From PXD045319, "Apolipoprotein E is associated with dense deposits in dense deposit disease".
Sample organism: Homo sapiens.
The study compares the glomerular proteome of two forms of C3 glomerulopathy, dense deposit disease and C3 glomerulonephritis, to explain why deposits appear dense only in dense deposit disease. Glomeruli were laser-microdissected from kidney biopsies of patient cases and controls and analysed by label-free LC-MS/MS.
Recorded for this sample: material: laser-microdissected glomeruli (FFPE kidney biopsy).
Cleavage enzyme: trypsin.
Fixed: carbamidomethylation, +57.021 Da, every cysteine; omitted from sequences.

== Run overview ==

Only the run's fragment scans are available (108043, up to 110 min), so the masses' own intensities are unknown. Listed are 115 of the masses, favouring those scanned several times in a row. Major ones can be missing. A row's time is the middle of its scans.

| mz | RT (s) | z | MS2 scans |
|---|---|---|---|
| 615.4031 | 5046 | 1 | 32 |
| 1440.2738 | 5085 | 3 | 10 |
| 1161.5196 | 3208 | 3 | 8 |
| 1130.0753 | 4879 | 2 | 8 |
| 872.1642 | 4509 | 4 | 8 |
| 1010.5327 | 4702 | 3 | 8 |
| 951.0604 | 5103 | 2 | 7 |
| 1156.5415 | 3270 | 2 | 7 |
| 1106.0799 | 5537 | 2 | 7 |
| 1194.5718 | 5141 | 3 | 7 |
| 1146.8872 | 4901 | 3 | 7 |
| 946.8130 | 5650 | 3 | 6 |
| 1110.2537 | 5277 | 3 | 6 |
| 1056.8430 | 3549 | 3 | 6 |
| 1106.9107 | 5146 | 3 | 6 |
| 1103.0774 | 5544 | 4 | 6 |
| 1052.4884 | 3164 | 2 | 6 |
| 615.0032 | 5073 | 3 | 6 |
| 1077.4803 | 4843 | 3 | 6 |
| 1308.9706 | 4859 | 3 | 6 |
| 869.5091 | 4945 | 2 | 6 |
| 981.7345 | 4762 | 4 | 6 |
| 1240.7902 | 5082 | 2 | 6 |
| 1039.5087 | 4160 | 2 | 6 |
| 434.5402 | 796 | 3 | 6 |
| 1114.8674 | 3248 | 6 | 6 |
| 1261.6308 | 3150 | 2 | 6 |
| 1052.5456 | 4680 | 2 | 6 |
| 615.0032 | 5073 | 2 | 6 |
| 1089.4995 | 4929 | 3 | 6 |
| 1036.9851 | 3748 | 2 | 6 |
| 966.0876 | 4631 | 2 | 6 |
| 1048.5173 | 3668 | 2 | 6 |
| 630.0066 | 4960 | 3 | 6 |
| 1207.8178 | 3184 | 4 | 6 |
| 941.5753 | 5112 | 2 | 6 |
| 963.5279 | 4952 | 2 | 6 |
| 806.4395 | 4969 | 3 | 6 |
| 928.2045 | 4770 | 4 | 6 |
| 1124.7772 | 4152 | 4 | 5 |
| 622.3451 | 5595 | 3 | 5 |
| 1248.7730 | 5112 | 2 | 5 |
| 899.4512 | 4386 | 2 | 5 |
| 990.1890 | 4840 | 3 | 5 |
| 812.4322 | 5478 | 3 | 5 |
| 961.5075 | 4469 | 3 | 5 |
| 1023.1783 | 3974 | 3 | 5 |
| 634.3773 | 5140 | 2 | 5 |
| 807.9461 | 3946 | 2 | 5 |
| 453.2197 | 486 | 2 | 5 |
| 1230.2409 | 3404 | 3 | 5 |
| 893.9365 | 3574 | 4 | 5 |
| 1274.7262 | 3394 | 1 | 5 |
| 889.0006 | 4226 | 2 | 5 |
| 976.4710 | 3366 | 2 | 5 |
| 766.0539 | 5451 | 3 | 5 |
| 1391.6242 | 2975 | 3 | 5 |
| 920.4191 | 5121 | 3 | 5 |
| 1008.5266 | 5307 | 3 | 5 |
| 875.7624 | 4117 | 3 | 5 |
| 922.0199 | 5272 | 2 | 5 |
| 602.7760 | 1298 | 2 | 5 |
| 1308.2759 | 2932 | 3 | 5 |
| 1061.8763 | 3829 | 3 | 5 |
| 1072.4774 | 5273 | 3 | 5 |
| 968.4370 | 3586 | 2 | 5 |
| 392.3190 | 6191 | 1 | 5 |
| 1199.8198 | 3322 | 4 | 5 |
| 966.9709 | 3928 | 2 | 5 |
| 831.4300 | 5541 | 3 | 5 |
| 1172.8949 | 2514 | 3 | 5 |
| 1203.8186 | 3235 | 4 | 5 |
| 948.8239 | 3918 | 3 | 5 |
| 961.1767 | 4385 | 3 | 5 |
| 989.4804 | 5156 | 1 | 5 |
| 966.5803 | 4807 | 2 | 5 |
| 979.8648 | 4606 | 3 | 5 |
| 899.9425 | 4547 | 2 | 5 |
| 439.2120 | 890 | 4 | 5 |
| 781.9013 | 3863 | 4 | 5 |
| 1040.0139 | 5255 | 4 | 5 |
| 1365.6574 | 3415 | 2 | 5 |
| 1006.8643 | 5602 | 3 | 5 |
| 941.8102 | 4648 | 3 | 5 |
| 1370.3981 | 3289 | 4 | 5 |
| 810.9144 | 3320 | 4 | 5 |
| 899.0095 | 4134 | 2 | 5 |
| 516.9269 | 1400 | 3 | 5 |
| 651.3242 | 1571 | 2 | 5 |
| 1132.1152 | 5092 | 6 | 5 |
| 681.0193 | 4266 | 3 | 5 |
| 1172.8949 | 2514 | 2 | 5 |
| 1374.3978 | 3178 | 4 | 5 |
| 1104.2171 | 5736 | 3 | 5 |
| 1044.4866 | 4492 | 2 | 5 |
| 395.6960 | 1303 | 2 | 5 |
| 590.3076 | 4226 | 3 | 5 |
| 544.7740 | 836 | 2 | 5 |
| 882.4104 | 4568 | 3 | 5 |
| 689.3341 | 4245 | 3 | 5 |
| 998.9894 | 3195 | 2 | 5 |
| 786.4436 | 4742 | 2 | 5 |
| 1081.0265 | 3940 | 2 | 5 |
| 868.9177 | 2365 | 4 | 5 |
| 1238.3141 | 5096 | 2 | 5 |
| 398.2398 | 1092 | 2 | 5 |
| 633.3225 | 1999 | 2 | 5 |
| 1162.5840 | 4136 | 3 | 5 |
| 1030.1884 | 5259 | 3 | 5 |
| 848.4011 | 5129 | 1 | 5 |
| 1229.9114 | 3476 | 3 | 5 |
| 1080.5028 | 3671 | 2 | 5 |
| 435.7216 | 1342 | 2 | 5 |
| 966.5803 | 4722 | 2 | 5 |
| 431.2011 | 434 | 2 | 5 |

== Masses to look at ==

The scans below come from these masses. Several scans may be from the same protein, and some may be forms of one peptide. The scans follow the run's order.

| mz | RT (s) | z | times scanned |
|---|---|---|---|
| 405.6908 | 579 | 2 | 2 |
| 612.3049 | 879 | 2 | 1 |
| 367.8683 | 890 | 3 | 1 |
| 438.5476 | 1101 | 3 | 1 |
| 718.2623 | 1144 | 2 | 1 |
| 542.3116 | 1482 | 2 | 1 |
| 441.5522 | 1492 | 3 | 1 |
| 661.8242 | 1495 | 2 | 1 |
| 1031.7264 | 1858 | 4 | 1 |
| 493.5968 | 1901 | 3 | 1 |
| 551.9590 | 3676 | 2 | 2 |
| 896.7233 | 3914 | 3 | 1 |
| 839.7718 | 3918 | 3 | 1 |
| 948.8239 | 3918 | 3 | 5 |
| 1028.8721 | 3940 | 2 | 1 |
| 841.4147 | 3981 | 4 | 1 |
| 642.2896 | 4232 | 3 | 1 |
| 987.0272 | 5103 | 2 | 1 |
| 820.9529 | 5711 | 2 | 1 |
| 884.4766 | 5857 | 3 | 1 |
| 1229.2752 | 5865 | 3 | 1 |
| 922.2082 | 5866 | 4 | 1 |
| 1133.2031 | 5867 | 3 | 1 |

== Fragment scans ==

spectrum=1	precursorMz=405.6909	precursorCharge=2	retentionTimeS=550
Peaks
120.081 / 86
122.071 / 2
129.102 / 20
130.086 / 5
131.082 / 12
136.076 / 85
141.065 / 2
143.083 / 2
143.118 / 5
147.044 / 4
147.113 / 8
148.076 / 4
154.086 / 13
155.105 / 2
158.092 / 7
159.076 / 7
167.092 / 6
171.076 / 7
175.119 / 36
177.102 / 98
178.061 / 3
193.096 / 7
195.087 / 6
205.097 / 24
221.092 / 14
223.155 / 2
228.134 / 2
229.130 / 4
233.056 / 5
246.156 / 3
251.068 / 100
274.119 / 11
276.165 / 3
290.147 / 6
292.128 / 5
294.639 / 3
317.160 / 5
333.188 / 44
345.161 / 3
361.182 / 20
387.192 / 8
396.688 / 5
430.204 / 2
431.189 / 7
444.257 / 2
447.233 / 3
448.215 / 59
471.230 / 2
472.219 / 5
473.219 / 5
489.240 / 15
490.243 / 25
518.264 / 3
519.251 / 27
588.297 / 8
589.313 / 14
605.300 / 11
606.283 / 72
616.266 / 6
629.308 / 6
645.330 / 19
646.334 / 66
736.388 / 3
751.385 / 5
Identified fragments: y1 +R (175.119), y2 +A (246.156), y3 +S (333.188), y4 +N(+0.98) (448.215), y5 +A (519.251), y6 +S (606.283), b2 +GF (205.097), b3 +S (292.128), y1-NH3 (158.092), y2-NH3 (229.130), y4-H2O (430.204), y4-NH3 (431.189), y6-H2O++ (294.639), b3-H2O (274.119), a2 (177.102), prec-H2O++ (396.688), internal SA-CO (131.082), internal SA-H2O (141.065), internal SA (159.076), imm F (120.081)
Candidate: GFSAN(+0.98)SAR
Assignment confidence: 0.99
Protein: Keratin, type II cytoskeletal 6B (KRT6B, P04259) (or a close relative), a common contaminant

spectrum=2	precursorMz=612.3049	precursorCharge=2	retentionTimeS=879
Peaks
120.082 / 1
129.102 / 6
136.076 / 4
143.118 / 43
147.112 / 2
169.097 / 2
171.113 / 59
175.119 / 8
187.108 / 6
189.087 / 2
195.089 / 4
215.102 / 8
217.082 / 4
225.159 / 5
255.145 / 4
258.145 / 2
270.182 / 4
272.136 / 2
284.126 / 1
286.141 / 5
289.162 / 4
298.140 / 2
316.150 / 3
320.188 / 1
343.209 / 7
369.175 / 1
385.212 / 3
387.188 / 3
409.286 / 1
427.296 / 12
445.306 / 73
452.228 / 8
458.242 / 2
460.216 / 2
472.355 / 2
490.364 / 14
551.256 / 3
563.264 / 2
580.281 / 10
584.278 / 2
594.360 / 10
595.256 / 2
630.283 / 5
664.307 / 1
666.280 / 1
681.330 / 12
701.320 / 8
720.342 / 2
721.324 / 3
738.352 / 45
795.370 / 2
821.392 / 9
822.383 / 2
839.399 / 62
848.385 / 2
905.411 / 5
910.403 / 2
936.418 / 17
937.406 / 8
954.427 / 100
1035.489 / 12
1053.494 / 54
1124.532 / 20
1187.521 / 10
Identified fragments: y1 +R (175.119), y2 +N (289.162), y3 +Y (452.228), y4 +Q (580.281), y5 +T (681.330), y6 +G (738.352), y7 +T (839.399), y8 +D (954.427), y9 +V (1053.494), y10 +A (1124.532), b2 +VA (171.113), b3 +V (270.182), b4 +D (385.212), y2-NH3 (272.136), y5-NH3 (664.307), y6-H2O (720.342), y6-NH3 (721.324), y7-H2O (821.392), y8-H2O (936.418), y8-NH3 (937.406), y9-H2O (1035.489), a2 (143.118), internal VD-CO (187.108), internal DT-CO (189.087), internal VD (215.102), internal DT (217.082), internal AVD (286.141), internal VDT-H2O (298.140), internal VDT (316.150), internal AVDT (387.188), imm Y (136.076)
Candidate: VAVDTGTQYNR
Assignment confidence: 0.99
Protein: Nuclear receptor-interacting protein 2 (NRIP2, Q9BQI9)

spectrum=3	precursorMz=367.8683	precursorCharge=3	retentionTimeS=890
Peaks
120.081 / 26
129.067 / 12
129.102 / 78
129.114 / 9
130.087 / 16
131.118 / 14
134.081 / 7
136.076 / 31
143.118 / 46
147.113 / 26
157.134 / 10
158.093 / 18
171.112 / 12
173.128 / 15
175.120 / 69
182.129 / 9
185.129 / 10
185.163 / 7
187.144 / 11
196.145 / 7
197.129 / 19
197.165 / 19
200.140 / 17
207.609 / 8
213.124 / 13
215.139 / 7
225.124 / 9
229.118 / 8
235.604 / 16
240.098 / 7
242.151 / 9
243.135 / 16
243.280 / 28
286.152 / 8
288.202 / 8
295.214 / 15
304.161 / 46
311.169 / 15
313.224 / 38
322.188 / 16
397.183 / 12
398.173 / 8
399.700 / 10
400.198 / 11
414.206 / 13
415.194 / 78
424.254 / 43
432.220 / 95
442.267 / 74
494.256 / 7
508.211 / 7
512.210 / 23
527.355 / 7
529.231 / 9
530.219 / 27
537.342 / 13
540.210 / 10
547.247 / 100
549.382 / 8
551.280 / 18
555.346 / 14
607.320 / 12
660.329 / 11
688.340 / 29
Identified fragments: y1 +R (175.120), y2 +E (304.161), y3 +Q (432.220), y4 +D (547.247), y5 +L (660.329), b2 +KA (200.140), b3 +L (313.224), b4 +E (442.267), b5 +L (555.346), y1-NH3 (158.093), y2-H2O (286.152), y3-H2O (414.206), y3-NH3 (415.194), y3-H2O++ (207.609), y4-H2O (529.231), y4-NH3 (530.219), b2-H2O (182.129), b3-H2O (295.214), b4-H2O (424.254), b4-NH3++ (213.124), b5-H2O (537.342), a5 (527.355), internal AL-CO (157.134), internal AL (185.129), internal LE-CO (215.139), internal LE-H2O (225.124), internal LD (229.118), internal LE (243.135), imm R (129.114)
Candidate: KALELDQER
Assignment confidence: 0.99
Protein: Radixin (RDX, P35241)

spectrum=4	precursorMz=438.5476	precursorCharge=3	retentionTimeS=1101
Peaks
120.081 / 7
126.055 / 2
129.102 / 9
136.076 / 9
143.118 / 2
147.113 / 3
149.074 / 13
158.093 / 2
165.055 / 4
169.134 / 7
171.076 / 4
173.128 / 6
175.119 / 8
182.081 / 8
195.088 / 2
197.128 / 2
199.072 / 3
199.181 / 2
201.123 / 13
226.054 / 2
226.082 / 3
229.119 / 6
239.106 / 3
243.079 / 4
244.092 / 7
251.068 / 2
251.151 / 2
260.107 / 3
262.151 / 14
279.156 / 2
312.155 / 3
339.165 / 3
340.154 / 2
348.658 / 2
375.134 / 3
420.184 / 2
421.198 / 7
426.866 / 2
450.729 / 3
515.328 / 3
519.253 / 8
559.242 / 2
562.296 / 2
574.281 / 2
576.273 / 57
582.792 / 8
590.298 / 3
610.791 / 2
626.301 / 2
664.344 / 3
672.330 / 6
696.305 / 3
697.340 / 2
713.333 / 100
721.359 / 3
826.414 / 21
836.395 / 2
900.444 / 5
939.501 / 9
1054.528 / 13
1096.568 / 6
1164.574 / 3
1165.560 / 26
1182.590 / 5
Identified fragments: y1 +R (175.119), y2 +S (262.151), y4 +QE (519.253), y5 +G (576.273), y6 +H (713.333), y7 +I (826.414), y8 +L (939.501), y9 +D (1054.528), y10 +Q (1182.590), b2 +MQ (260.107), b3 +D (375.134), y1-NH3 (158.093), y5-NH3 (559.242), y6-NH3 (696.305), y6-NH3++ (348.658), y10-H2O (1164.574), y10-NH3 (1165.560), y10-H2O++ (582.792), b2-NH3 (243.079), internal HG (195.088), internal DL-CO (201.123), internal DL (229.119), internal QD (244.092), internal IH (251.151)
Candidate: MQDLIHGQESR
Assignment confidence: 0.99
Protein: Nuclear receptor-interacting protein 2 (NRIP2, Q9BQI9)

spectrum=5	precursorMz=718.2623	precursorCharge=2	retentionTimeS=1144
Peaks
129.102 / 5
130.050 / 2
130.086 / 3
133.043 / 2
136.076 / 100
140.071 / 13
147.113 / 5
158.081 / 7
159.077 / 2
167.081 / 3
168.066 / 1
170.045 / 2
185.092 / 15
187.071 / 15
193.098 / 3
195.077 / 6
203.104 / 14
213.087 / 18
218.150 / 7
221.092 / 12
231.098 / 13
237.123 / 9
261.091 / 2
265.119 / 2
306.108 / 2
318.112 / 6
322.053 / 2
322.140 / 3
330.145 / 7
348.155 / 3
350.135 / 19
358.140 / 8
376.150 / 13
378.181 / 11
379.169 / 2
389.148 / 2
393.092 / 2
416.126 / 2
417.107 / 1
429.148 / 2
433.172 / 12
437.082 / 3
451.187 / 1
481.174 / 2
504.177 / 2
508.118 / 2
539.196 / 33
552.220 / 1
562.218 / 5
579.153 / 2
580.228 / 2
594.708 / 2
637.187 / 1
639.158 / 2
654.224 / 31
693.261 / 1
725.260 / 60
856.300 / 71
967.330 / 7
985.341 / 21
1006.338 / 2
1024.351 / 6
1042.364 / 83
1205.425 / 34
Identified fragments: none
Candidate: unidentified

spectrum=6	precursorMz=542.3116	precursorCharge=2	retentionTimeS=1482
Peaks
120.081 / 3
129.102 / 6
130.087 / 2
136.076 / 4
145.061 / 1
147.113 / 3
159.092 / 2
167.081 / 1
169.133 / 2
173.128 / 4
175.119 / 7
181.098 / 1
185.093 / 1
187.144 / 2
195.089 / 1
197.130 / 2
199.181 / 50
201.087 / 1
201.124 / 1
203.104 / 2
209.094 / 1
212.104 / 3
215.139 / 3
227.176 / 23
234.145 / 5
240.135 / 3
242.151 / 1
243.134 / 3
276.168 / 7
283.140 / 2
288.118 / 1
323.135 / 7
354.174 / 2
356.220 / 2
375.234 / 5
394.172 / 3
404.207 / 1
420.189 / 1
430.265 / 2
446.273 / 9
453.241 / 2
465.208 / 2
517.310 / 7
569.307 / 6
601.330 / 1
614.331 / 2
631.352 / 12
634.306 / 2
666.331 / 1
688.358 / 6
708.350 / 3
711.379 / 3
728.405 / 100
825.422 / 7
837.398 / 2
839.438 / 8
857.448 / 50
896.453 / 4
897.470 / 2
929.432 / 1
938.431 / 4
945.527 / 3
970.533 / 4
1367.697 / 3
Identified fragments: y1 +R (175.119), y2 +T (276.168), y3 +V (375.234), y4 +A (446.273), y5 +A (517.310), y6 +N (631.352), y7 +P (728.405), y8 +E (857.448), y9 +I (970.533), b2 +LI (227.176), b3 +E (356.220), y6-NH3 (614.331), y7-NH3 (711.379), y8-H2O (839.438), a2 (199.181), internal VT-CO (173.128), internal VT (201.124), internal PN (212.104), internal IE-CO (215.139), internal AAV (242.151), internal IE (243.134), internal PNA (283.140)
Candidate: LIEPNAAVTR
Assignment confidence: 0.99
Protein: 4-hydroxy-2-oxoglutarate aldolase, mitochondrial (HOGA1, Q86XE5)

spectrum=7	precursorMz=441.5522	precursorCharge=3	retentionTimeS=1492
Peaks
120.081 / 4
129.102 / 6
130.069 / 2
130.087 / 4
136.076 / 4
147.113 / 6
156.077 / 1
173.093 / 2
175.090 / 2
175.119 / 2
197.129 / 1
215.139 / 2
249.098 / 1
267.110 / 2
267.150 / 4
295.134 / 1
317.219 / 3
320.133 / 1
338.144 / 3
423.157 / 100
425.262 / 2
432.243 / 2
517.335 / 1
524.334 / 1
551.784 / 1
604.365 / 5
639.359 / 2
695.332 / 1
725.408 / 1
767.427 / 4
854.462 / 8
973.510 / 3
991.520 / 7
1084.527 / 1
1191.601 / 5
Identified fragments: y1 +K (147.113), y3 +GL (317.219), y5 +SL (517.335), y6 +S (604.365), y7 +Y (767.427), y8 +S (854.462), y9 +H (991.520), y11 +AE (1191.601), y1-H2O (129.102), y1-NH3 (130.087), y9-H2O (973.510), y10-H2O++ (551.784), a2 (175.090), internal AEH-H2O (320.133), internal AEH (338.144), imm Y (136.076)
Candidate: MAEHSYSSLGLK
Assignment confidence: 0.99
Protein: Acyl-coenzyme A synthetase ACSM2A, mitochondrial (ACSM2A, Q08AH3) (or a close relative)

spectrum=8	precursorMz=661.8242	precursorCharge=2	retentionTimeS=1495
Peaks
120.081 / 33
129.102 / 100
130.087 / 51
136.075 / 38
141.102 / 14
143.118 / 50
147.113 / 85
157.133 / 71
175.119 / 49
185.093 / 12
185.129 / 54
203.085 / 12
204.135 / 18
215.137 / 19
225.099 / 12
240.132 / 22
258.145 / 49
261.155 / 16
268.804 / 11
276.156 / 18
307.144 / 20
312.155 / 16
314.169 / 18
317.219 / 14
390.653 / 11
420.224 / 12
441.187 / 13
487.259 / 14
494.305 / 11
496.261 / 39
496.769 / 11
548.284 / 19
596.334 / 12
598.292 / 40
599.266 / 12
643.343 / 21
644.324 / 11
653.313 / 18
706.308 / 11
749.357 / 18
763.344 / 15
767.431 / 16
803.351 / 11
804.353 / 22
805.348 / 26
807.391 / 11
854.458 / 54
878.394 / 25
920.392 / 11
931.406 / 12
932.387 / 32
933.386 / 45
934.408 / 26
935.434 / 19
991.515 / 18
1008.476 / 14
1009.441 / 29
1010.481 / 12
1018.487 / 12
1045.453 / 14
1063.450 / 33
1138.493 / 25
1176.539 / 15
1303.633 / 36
Same neutral mass as scan 7, in a different charge state and at about the same time. Recurring here: that scan's y1, y3, y7, y8 and y9.
Identified fragments: y1 +K (147.113), y3 +GL (317.219), y7 (767.431), y8 +S (854.458), y9 +H (991.515), y9++ (496.261), b2 +MA (203.085), b10 (1063.450), b11 +L (1176.539), y1-H2O (129.102), y1-NH3 (130.087), y9-H2O++ (487.259), b10-H2O (1045.453), prec-NH3++ (653.313), internal SLG-H2O (240.132), internal SLG (258.145), imm Y (136.075)
Candidate: MAEHSYSSLGLK
Assignment confidence: 0.99
Protein: Acyl-coenzyme A synthetase ACSM2A, mitochondrial (ACSM2A, Q08AH3) (or a close relative)

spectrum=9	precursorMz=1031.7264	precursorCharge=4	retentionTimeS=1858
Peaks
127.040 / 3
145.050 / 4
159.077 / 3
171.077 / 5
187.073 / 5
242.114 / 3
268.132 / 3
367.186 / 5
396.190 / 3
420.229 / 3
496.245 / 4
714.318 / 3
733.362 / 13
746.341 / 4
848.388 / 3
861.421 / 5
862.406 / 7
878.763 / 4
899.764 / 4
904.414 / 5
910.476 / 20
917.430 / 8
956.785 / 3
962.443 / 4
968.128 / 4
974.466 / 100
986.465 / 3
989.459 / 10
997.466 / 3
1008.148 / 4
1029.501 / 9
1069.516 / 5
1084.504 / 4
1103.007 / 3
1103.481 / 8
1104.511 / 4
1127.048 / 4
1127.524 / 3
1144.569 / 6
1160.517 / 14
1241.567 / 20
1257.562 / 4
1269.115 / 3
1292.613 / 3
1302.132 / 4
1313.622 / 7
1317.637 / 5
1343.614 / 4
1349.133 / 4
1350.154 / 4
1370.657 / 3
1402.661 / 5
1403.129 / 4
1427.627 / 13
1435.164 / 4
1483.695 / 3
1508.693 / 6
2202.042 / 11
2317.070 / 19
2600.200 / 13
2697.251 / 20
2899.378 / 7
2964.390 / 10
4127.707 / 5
Identified fragments: none
Candidate: not identified

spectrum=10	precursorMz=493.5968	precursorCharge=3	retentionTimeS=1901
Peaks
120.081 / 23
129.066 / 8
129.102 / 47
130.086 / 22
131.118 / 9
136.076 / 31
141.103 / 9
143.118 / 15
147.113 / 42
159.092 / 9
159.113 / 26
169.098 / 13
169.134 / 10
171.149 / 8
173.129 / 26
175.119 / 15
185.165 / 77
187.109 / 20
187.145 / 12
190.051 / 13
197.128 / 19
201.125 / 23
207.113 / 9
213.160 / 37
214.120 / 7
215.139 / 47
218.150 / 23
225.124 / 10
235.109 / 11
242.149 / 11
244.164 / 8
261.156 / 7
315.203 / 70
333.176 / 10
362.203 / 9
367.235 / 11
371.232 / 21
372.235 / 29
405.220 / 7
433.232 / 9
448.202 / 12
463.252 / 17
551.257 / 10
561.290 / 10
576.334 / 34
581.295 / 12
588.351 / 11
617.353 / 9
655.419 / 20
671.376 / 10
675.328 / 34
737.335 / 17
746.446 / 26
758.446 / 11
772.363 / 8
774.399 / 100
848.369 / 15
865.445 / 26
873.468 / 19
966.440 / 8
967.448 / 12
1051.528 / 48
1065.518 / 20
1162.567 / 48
Identified fragments: y1 +K (147.113), y2 +A (218.150), y3 +P (315.203), y6 +QEV (671.376), y8 +GH (865.445), y8++ (433.232), y9 +W (1051.528), b2 +VS (187.109), b9 (1065.518), y1-H2O (129.102), y1-NH3 (130.086), y2-NH3 (201.125), y10-NH3 (1162.567), y10-H2O++ (581.295), b2-H2O (169.098), a2 (159.113), imm W (159.092)
Candidate: VSLQWGHQEVPAK
Assignment confidence: 0.99
Protein: Acyl-coenzyme A synthetase ACSM2A, mitochondrial (ACSM2A, Q08AH3) (or a close relative)

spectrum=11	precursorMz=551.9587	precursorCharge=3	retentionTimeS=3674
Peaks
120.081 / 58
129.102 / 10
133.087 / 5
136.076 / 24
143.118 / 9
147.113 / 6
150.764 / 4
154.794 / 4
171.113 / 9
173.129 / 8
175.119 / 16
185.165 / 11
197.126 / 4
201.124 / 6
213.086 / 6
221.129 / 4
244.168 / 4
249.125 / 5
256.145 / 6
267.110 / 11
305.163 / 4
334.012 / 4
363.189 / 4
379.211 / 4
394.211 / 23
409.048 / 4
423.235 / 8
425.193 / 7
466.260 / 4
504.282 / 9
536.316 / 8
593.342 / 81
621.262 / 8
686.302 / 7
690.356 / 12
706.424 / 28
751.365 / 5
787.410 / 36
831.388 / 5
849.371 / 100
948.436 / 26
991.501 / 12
Identified fragments: y1 +R (175.119), y3 +TF (423.235), y4 +L (536.316), y5 +G (593.342), y6 +L (706.424), b5 (621.262), b7 +LD (849.371), b7++ (425.193), b8 +V (948.436), y2-NH3 (305.163), internal LG-CO (143.118), internal LG (171.113), internal TF-CO (221.129), internal TF (249.125), imm F (120.081), imm Y (136.076)
Candidate: YGREDLDVLGLTFR
Assignment confidence: 0.90
Protein: Beta-arrestin-1 (ARRB1, P49407)

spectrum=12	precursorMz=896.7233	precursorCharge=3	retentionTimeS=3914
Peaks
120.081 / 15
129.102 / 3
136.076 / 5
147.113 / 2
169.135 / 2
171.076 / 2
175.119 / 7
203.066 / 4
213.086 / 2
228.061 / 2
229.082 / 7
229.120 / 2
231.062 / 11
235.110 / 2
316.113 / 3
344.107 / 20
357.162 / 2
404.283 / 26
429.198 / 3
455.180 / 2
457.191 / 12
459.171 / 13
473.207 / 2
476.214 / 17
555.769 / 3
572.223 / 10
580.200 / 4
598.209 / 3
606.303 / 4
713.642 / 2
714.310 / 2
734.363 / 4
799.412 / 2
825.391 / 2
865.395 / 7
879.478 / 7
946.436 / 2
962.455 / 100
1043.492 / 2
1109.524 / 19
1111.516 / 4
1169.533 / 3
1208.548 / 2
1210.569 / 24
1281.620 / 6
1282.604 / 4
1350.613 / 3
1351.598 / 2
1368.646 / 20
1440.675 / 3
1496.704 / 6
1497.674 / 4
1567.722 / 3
Identified fragments: y1 +R (175.119), y5 (606.303), y6 +Q (734.363), y7 +M (865.395), y8 +P (962.455), y9 +F (1109.524), y10 +T (1210.569), y11 +A (1281.620), y12 +S (1368.646), y14 +GA (1496.704), y15 +A (1567.722), b2 +(+42.01)-AD (229.082), b3 +D (344.107), b4 +L (457.191), b5 +D (572.223), y12-H2O (1350.613), y12-NH3 (1351.598), a3 (316.113), a4 (429.198), internal DD-CO (203.066), internal DL (229.120), internal DD (231.062), internal PMQ (357.162), internal DDLD (459.171), imm F (120.081)
Candidate: (+42.01)-ADDLDFETGDAGASATFPMQCSALR
Assignment confidence: 0.99
Protein: Eukaryotic translation initiation factor 5A-1 (EIF5A, P63241) (or a close relative)

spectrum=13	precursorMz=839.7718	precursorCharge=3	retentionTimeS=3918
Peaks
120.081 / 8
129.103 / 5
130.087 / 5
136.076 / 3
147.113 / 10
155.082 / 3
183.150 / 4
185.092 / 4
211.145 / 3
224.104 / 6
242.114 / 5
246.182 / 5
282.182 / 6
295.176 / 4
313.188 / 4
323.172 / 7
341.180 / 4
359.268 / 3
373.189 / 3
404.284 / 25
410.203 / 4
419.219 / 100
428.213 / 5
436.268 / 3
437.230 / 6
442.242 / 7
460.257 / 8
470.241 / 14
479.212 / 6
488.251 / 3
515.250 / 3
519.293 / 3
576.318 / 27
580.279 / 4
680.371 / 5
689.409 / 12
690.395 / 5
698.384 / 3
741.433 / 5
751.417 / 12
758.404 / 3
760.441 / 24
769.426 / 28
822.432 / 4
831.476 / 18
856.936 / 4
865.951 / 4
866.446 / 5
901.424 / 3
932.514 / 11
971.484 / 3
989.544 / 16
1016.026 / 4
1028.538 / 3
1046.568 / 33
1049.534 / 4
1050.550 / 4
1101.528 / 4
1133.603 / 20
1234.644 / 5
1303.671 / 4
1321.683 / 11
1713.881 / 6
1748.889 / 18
Identified fragments: y1 +K (147.113), y2 +V (246.182), y3 +L (359.268), y4 +C (519.293), y5 +G (576.318), y6 +L (689.409), y7 +A (760.441), y8 +A (831.476), y9 +T (932.514), y10 +G (989.544), y11 +G (1046.568), y12 +S (1133.603), y13 +T (1234.644), y14 +S (1321.683), y18 (1748.889), b2 +GP (155.082), b3 +S (242.114), b4 +V (341.180), b5 +F (488.251), b7 +PL (698.384), b8 +A (769.426), y1-H2O (129.103), y1-NH3 (130.087), y14-H2O (1303.671), y18-H2O++ (865.951), y18-NH3++ (866.446), b3-H2O (224.104), b4-H2O (323.172), b5-H2O (470.241), b7-H2O (680.371), b8-H2O (751.417), a4 (313.188), a5 (460.257), a8 (741.433), internal PL-CO (183.150), internal PS (185.092), internal PL (211.145), internal PLA (282.182), internal CLV (373.189), internal PSSK(+27.99) (428.213), internal PSSK(+27.99)S (515.250), imm F (120.081)
Candidate: GPSVFPLAPSSK(+27.99)STSGGTAALGCLVK
Assignment confidence: 0.90
Protein: Immunoglobulin gamma-1 heavy chain (P0DOX5) (or a close relative)

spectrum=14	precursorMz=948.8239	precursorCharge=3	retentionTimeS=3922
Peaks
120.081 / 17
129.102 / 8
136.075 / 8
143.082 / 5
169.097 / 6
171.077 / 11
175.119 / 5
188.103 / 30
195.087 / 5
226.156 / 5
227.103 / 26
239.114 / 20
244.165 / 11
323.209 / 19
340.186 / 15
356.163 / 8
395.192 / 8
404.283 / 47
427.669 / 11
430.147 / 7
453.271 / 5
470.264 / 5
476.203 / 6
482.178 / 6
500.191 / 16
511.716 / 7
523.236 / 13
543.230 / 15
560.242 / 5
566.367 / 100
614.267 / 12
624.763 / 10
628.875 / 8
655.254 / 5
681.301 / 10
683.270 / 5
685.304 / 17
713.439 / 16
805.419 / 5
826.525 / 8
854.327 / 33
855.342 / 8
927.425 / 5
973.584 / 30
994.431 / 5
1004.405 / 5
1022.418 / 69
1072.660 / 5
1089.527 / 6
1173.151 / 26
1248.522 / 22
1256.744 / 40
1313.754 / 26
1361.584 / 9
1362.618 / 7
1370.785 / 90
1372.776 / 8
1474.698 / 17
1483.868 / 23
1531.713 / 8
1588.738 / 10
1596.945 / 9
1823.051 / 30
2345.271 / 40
Identified fragments: y2 +PK (244.165), y5 +PPK (566.367), y6 +F (713.439), y7 +L (826.525), y8 +F (973.584), y9 +V (1072.660), y11 +PS (1256.744), y11++ (628.875), y12 +G (1313.754), y13 +G (1370.785), y14 +L (1483.868), y15 +L (1596.945), y17 +PE (1823.051), y22 (2345.271), y22++ (1173.151), b2 +TH (239.114), b4 +TC (500.191), b7 +PPC (854.327), b7++ (427.669), b8++ +P (476.203), b9 +A (1022.418), b9++ (511.716), b10++ +P (560.242), b11 +E (1248.522), b11++ (624.763), b12 +L (1361.584), b12++ (681.301), b13 +L (1474.698), b14 +G (1531.713), b15 +G (1588.738), y1-H2O (129.102), y2-H2O (226.156), b4-H2O (482.178), b9-H2O (1004.405), b18-H2O++ (927.425), a9 (994.431), internal PA (169.097), internal PE (227.103), internal PPK (323.209), internal PEL (340.186), internal PAPE (395.192), internal PELL (453.271), internal PPCPA (523.236), imm F (120.081)
Candidate: THTCPPCPAPELLGGPSVFLFPPKPK
Assignment confidence: 0.98
Protein: Immunoglobulin gamma-1 heavy chain (P0DOX5) (or a close relative)

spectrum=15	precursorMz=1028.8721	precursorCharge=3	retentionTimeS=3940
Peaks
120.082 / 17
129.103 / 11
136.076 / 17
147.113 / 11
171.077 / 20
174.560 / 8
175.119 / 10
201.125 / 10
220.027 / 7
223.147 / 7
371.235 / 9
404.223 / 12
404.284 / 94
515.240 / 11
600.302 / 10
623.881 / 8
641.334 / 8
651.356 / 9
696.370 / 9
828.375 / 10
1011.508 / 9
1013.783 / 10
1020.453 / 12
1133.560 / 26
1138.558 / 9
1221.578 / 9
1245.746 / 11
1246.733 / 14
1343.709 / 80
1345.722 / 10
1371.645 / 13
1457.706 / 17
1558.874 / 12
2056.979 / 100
Identified fragments: none
Candidate: unidentified

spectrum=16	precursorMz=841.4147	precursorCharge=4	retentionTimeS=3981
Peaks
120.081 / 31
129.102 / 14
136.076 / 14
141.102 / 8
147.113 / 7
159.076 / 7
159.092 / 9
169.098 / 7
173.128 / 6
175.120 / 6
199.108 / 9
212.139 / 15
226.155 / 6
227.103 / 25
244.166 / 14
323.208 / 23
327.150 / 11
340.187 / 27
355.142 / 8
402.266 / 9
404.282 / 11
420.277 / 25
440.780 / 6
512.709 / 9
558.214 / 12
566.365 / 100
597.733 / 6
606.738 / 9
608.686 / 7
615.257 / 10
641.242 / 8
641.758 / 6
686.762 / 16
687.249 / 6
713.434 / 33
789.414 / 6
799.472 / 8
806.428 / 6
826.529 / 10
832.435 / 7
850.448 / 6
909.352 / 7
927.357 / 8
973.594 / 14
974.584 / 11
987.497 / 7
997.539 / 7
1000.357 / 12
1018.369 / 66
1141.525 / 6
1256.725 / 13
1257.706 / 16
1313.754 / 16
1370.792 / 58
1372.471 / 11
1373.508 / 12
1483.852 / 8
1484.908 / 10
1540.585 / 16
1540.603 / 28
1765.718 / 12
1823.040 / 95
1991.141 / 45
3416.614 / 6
Relative to scan 14, this peptide measures about 518.18 Da heavier. The peaks in common include that scan's y6, y7, y8, y11, y12, y13, y14 and y17. Shifted by that mass, divided by the ion's charge: that scan's b4 to 1018.369 (b8 here), b7++ to 686.762 (b11++ here), b9 to 1540.603 (b13 here).
Identified fragments: y1 +K (147.113), y2 +P (244.166), y5 +PPK (566.365), y6 +F (713.434), y7 +L (826.529), y8 +F (973.594), y11 +PSV (1256.725), y12 +G (1313.754), y13 +G (1370.792), y14 +L (1483.852), y17 +PEL (1823.040), y19 +PA (1991.141), b8 (1018.369), b9++ +P (558.214), b10++ +P (606.738), b11++ +C (686.762), b13 +PA (1540.603), y1-H2O (129.102), y2-H2O (226.155), b8-H2O (1000.357), b10-H2O++ (597.733), internal PA-CO (141.102), internal PA (169.098), internal PE-CO (199.108), internal PE (227.103), internal PPK (323.208), internal PEL (340.187), internal CPP (355.142), imm F (120.081)
Candidate: SCDK(+27.99)THTCPPCPAPELLGGPSVFLFPPKPK
Assignment confidence: 0.65
Lower-ranked matches: S(+27.99)CDKTHTCPPCPAPELLGGPSVFLFPPKPK (0.05); (+27.99)-SCDKTHTCPPCPAPELLGGPSVFLFPPKPK (0.05)
These differ only in where the modification sits.
Protein: Immunoglobulin gamma-1 heavy chain (P0DOX5) (or a close relative), if the peptide is right

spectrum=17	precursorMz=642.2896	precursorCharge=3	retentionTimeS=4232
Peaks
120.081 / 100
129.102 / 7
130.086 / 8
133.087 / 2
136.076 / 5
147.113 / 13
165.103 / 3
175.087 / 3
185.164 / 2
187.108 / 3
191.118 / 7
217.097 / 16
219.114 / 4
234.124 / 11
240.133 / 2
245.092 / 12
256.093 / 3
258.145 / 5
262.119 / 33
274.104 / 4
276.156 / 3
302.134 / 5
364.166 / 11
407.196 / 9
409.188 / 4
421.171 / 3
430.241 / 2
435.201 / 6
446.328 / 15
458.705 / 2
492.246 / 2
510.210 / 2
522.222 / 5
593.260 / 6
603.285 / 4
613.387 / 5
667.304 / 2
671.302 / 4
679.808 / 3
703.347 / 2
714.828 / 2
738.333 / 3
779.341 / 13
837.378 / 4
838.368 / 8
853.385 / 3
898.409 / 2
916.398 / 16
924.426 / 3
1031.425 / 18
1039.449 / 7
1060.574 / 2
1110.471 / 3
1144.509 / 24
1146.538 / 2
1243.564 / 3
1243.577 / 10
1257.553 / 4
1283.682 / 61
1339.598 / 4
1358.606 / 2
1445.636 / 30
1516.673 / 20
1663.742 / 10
Identified fragments: y1 +K (147.113), y2 +E (276.156), y3 +M (407.196), y4 +D (522.222), y5 +A (593.260), y6 +W (779.341), y7 +H (916.398), y7++ (458.705), y8 +D (1031.425), y9 +L (1144.509), y10 +V (1243.577), y11 +D (1358.606), y11++ (679.808), y12 +S (1445.636), y13 +A (1516.673), y14 +F (1663.742), b2 +FN (262.119), b3 +F (409.188), y1-H2O (129.102), y1-NH3 (130.086), y2-H2O (258.145), b2-NH3 (245.092), a2 (234.124), internal FA-CO (191.118), internal FA (219.114), internal ASD-H2O (256.093), internal ASD (274.104), internal SDV (302.134), internal FASD (421.171), internal DHWA (510.210), imm F (120.081)
Candidate: FNFASDVLDHWADMEK
Assignment confidence: 0.99
Protein: Acyl-coenzyme A synthetase ACSM2A, mitochondrial (ACSM2A, Q08AH3) (or a close relative)

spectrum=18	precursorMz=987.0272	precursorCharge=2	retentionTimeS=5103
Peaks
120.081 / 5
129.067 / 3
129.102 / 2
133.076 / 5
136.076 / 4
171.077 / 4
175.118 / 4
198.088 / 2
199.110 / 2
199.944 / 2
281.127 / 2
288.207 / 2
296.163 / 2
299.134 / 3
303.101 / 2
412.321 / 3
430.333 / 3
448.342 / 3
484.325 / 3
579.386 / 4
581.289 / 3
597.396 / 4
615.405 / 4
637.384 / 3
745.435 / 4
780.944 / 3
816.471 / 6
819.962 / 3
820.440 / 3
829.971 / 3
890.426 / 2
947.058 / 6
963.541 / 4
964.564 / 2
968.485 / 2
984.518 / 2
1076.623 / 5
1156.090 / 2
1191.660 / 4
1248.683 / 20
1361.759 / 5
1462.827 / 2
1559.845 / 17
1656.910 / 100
Identified fragments: y1 +R (175.118), y2 +L (288.207), y4 +PV (484.325), y7 +GGF (745.435), y8 +A (816.471), y9 +F (963.541), y10 +L (1076.623), y11 +D (1191.660), y12 +G (1248.683), y13 +L (1361.759), y14 +T (1462.827), y15 +P (1559.845), y16 +P (1656.910), b2 +GA (129.067), y16-H2O++ (819.962), y16-NH3++ (820.440), b3-H2O (198.088), b4-H2O (299.134), internal TPP (296.163), internal PPTLGD (581.289), imm F (120.081)
Candidate: GASTPPTLGDLFAGGFPVLR
Assignment confidence: 0.99
Protein: WAS/WASL-interacting protein family member 3 (WIPF3, A6NGB9)

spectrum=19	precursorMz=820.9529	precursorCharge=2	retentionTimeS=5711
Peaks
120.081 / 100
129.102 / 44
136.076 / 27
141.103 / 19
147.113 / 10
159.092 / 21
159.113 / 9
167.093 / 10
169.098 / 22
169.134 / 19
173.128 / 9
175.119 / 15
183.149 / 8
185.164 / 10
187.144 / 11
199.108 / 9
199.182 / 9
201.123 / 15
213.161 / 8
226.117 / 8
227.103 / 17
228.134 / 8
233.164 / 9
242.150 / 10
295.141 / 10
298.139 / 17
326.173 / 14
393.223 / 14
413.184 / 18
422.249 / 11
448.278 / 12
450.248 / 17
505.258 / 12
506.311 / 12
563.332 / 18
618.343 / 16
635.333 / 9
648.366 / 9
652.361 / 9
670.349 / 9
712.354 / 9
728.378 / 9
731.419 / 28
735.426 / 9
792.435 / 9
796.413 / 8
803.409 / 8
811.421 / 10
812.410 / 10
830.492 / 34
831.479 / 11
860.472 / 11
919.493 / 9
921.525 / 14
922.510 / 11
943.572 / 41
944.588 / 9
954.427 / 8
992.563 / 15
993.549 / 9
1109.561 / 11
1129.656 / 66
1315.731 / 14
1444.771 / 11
Identified fragments: y1 +R (175.119), y4 +GCI (505.258), y5 +L (618.343), y6 +I (731.419), y7 +V (830.492), y8 +L (943.572), y9 +W (1129.656), y10 +W (1315.731), y11 +E (1444.771), b3 +VPE (326.173), b6 +WWL (811.421), a2 (169.134), internal PEW (413.184), imm W (159.092)
Candidate: VPEWWLVILGCIR
Assignment confidence: 0.99
Protein: Acyl-coenzyme A synthetase ACSM2A, mitochondrial (ACSM2A, Q08AH3) (or a close relative)

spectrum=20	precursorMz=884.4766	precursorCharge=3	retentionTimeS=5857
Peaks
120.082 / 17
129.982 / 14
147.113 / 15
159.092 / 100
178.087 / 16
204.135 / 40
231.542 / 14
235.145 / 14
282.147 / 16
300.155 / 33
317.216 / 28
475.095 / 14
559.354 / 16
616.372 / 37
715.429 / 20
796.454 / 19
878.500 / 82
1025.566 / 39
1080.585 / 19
Identified fragments: y1 +K (147.113), y2 +G (204.135), y3 +I (317.216), y5 +EI (559.354), y6 +G (616.372), y7 +V (715.429), y8 +Y (878.500), y9 +F (1025.566), b3 +EAV (300.155), b8 (796.454), b3-H2O (282.147), imm F (120.082), imm W (159.092)
Candidate: EAVLNGLVATEVLMWFYVGEIIGK
Assignment confidence: 0.90
Protein: ATP synthase F(0) complex subunit g, mitochondrial (ATP5MG, O75964)

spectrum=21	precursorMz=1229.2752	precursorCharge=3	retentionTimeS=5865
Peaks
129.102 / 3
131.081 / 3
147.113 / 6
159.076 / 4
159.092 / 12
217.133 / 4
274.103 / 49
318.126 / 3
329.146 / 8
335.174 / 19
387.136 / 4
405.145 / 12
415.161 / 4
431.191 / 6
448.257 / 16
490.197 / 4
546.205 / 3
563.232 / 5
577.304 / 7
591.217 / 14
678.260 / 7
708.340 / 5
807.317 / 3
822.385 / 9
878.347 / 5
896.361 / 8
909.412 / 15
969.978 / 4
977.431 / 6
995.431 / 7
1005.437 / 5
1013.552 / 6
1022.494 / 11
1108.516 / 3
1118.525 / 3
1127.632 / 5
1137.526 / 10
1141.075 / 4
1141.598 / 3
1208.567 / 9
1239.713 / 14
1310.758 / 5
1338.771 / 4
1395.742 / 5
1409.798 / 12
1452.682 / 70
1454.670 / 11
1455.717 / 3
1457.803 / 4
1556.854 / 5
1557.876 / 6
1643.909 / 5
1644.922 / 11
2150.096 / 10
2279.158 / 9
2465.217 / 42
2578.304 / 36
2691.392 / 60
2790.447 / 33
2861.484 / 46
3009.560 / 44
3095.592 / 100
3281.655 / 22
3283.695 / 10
Identified fragments: y1 +K (147.113), y3 +GM (335.174), y4 +I (448.257), y5 +E (577.304), y6 +M (708.340), y7 +N (822.385), y8 +S (909.412), y9 +L (1022.494), y10 +D (1137.526), y11 +A (1208.567), y13 +PF (1452.682), y19 (2150.096), y20 +E (2279.158), y21 +W (2465.217), y22 +L (2578.304), y23 +L (2691.392), y24 +V (2790.447), y24++ (1395.742), y25 +A (2861.484), y27 +SF (3095.592), y28 +W (3281.655), b2 +SA (159.076), b3 +D (274.103), b4 +M (405.145), b5 +W (591.217), b6 +S (678.260), b8 +FA (896.361), b9 +V (995.431), b10 +L (1108.516), y1-H2O (129.102), b4-H2O (387.136), b7-H2O (807.317), b8-H2O (878.347), b9-H2O (977.431), a2 (131.081), internal MW (318.126), internal PFAD (431.191), imm W (159.092)
Candidate: SADMWSFAVLLWELVTREVPFADLSNMEIGMK
Assignment confidence: 0.99
Protein: Scaffold protein ILK (ILK, Q13418)

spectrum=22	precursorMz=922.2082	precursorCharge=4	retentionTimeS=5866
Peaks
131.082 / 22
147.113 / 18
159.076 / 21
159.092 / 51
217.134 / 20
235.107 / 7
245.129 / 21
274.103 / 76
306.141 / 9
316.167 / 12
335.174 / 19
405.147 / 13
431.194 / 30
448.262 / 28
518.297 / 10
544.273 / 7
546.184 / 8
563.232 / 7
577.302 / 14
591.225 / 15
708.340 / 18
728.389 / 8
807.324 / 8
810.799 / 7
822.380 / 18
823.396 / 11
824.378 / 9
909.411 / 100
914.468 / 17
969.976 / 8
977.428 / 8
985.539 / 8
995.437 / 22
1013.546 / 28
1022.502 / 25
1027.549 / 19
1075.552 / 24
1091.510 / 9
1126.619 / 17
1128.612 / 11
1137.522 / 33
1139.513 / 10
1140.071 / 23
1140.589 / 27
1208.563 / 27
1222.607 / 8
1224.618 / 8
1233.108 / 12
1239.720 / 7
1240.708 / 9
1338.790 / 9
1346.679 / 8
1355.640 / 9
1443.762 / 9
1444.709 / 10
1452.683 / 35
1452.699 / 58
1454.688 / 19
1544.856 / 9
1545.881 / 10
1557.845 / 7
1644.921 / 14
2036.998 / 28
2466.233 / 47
Same neutral mass as scan 21, in a different charge state and at about the same time. Shared peaks include that scan's y5, y6, y7, y8, y9, y10, y11 and y13.
Identified fragments: y1 +K (147.113), y3 +GM (335.174), y4 +I (448.262), y5 +E (577.302), y6 +M (708.340), y7 +N (822.380), y8 +S (909.411), y9 +L (1022.502), y10 +D (1137.522), y11 +A (1208.563), y12 +F (1355.640), y13 +P (1452.683), y18 (2036.998), y19++ +L (1075.552), y20++ +E (1140.071), y21++ +W (1233.108), b2 +SA (159.076), b3 +D (274.103), b4 +M (405.147), b5 +W (591.225), b9 (995.437), b9-H2O (977.428), a2 (131.082), internal PF-CO (217.134), internal SF (235.107), internal PF (245.129), internal PFA (316.167), internal PFAD (431.194), internal PFADL (544.273), imm W (159.092)
Candidate: SADMWSFAVLLWELVTREVPFADLSNMEIGMK
Assignment confidence: 0.99
Protein: Scaffold protein ILK (ILK, Q13418)

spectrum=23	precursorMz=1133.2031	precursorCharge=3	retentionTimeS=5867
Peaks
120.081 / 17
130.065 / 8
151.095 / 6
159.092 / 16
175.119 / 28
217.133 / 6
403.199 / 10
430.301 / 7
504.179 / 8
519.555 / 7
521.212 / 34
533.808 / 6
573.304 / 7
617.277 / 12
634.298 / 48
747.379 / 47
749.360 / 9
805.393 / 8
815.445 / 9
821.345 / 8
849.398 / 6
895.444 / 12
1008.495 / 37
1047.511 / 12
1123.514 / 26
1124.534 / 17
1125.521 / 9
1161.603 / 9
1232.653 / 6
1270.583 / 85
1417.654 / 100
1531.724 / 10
Identified fragments: y1 +R (175.119), y4 +CAD (521.212), y5 +I (634.298), y6 +I (747.379), y8 +NF (1008.495), y9 +D (1123.514), y10 +F (1270.583), y11 +F (1417.654), b8 (805.393), b10 +LE (1047.511), y4-NH3 (504.179), b6-H2O (617.277), internal PFSA (403.199), internal PFSAIG (573.304), imm F (120.081), imm W (159.092)
Candidate: MTPFSAIGLELWSMTSDIFFDNFIICADR
Assignment confidence: 0.90
Protein: Calnexin (CANX, P27824)

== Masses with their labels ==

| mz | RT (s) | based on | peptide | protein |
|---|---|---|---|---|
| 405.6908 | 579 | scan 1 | GFSAN(+0.98)SAR | KRT6B (or a close relative), a contaminant |
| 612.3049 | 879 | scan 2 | VAVDTGTQYNR | NRIP2 |
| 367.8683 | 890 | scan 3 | KALELDQER | RDX |
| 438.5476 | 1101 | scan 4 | MQDLIHGQESR | NRIP2 |
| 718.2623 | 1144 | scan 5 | unknown | - |
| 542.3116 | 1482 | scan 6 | LIEPNAAVTR | HOGA1 |
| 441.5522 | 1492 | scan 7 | MAEHSYSSLGLK | ACSM2A (or a close relative) |
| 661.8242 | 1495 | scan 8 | MAEHSYSSLGLK | ACSM2A (or a close relative) |
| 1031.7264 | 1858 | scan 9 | unknown | - |
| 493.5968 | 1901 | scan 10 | VSLQWGHQEVPAK | ACSM2A (or a close relative) |
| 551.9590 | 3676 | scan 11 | YGREDLDVLGLTFR | ARRB1 |
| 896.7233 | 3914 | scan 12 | (+42.01)-ADDLDFETGDAGASATFPMQCSALR | EIF5A (or a close relative) |
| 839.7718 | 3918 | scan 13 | GPSVFPLAPSSK(+27.99)STSGGTAALGCLVK | Immunoglobulin gamma-1 heavy chain (P0DOX5) (or a close relative) |
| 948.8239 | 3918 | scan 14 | THTCPPCPAPELLGGPSVFLFPPKPK | Immunoglobulin gamma-1 heavy chain (P0DOX5) (or a close relative) |
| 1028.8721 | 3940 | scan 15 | unknown | - |
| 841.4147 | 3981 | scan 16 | SCDK(+27.99)THTCPPCPAPELLGGPSVFLFPPKPK (uncertain) | Immunoglobulin gamma-1 heavy chain (P0DOX5) (or a close relative), if the peptide is right |
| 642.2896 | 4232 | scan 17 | FNFASDVLDHWADMEK | ACSM2A (or a close relative) |
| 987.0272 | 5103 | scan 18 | GASTPPTLGDLFAGGFPVLR | WIPF3 |
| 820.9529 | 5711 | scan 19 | VPEWWLVILGCIR | ACSM2A (or a close relative) |
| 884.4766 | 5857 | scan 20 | EAVLNGLVATEVLMWFYVGEIIGK | ATP5MG |
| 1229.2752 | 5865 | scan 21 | SADMWSFAVLLWELVTREVPFADLSNMEIGMK | ILK |
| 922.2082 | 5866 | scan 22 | SADMWSFAVLLWELVTREVPFADLSNMEIGMK | ILK |
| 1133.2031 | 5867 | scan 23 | MTPFSAIGLELWSMTSDIFFDNFIICADR | CANX |

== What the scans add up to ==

- Scans 2 and 4: 2 peptides of Nuclear receptor-interacting protein 2 (NRIP2, Q9BQI9). These scans cover residues 139-149 and 173-183 of its 281 residues.
- Scans 7, 8, 10, 17 and 19: 4 peptides of Acyl-coenzyme A synthetase ACSM2A, mitochondrial (ACSM2A, Q08AH3). These scans cover residues 31-59, 116-128 and 230-241 of its 577 residues. Each could also come from a close relative.
- Scans 13 and 14: 2 peptides of Immunoglobulin gamma-1 heavy chain (P0DOX5). These scans cover residues 124-149 and 225-250 of its 449 residues. Each could also come from a close relative. Scan 16 may belong here too.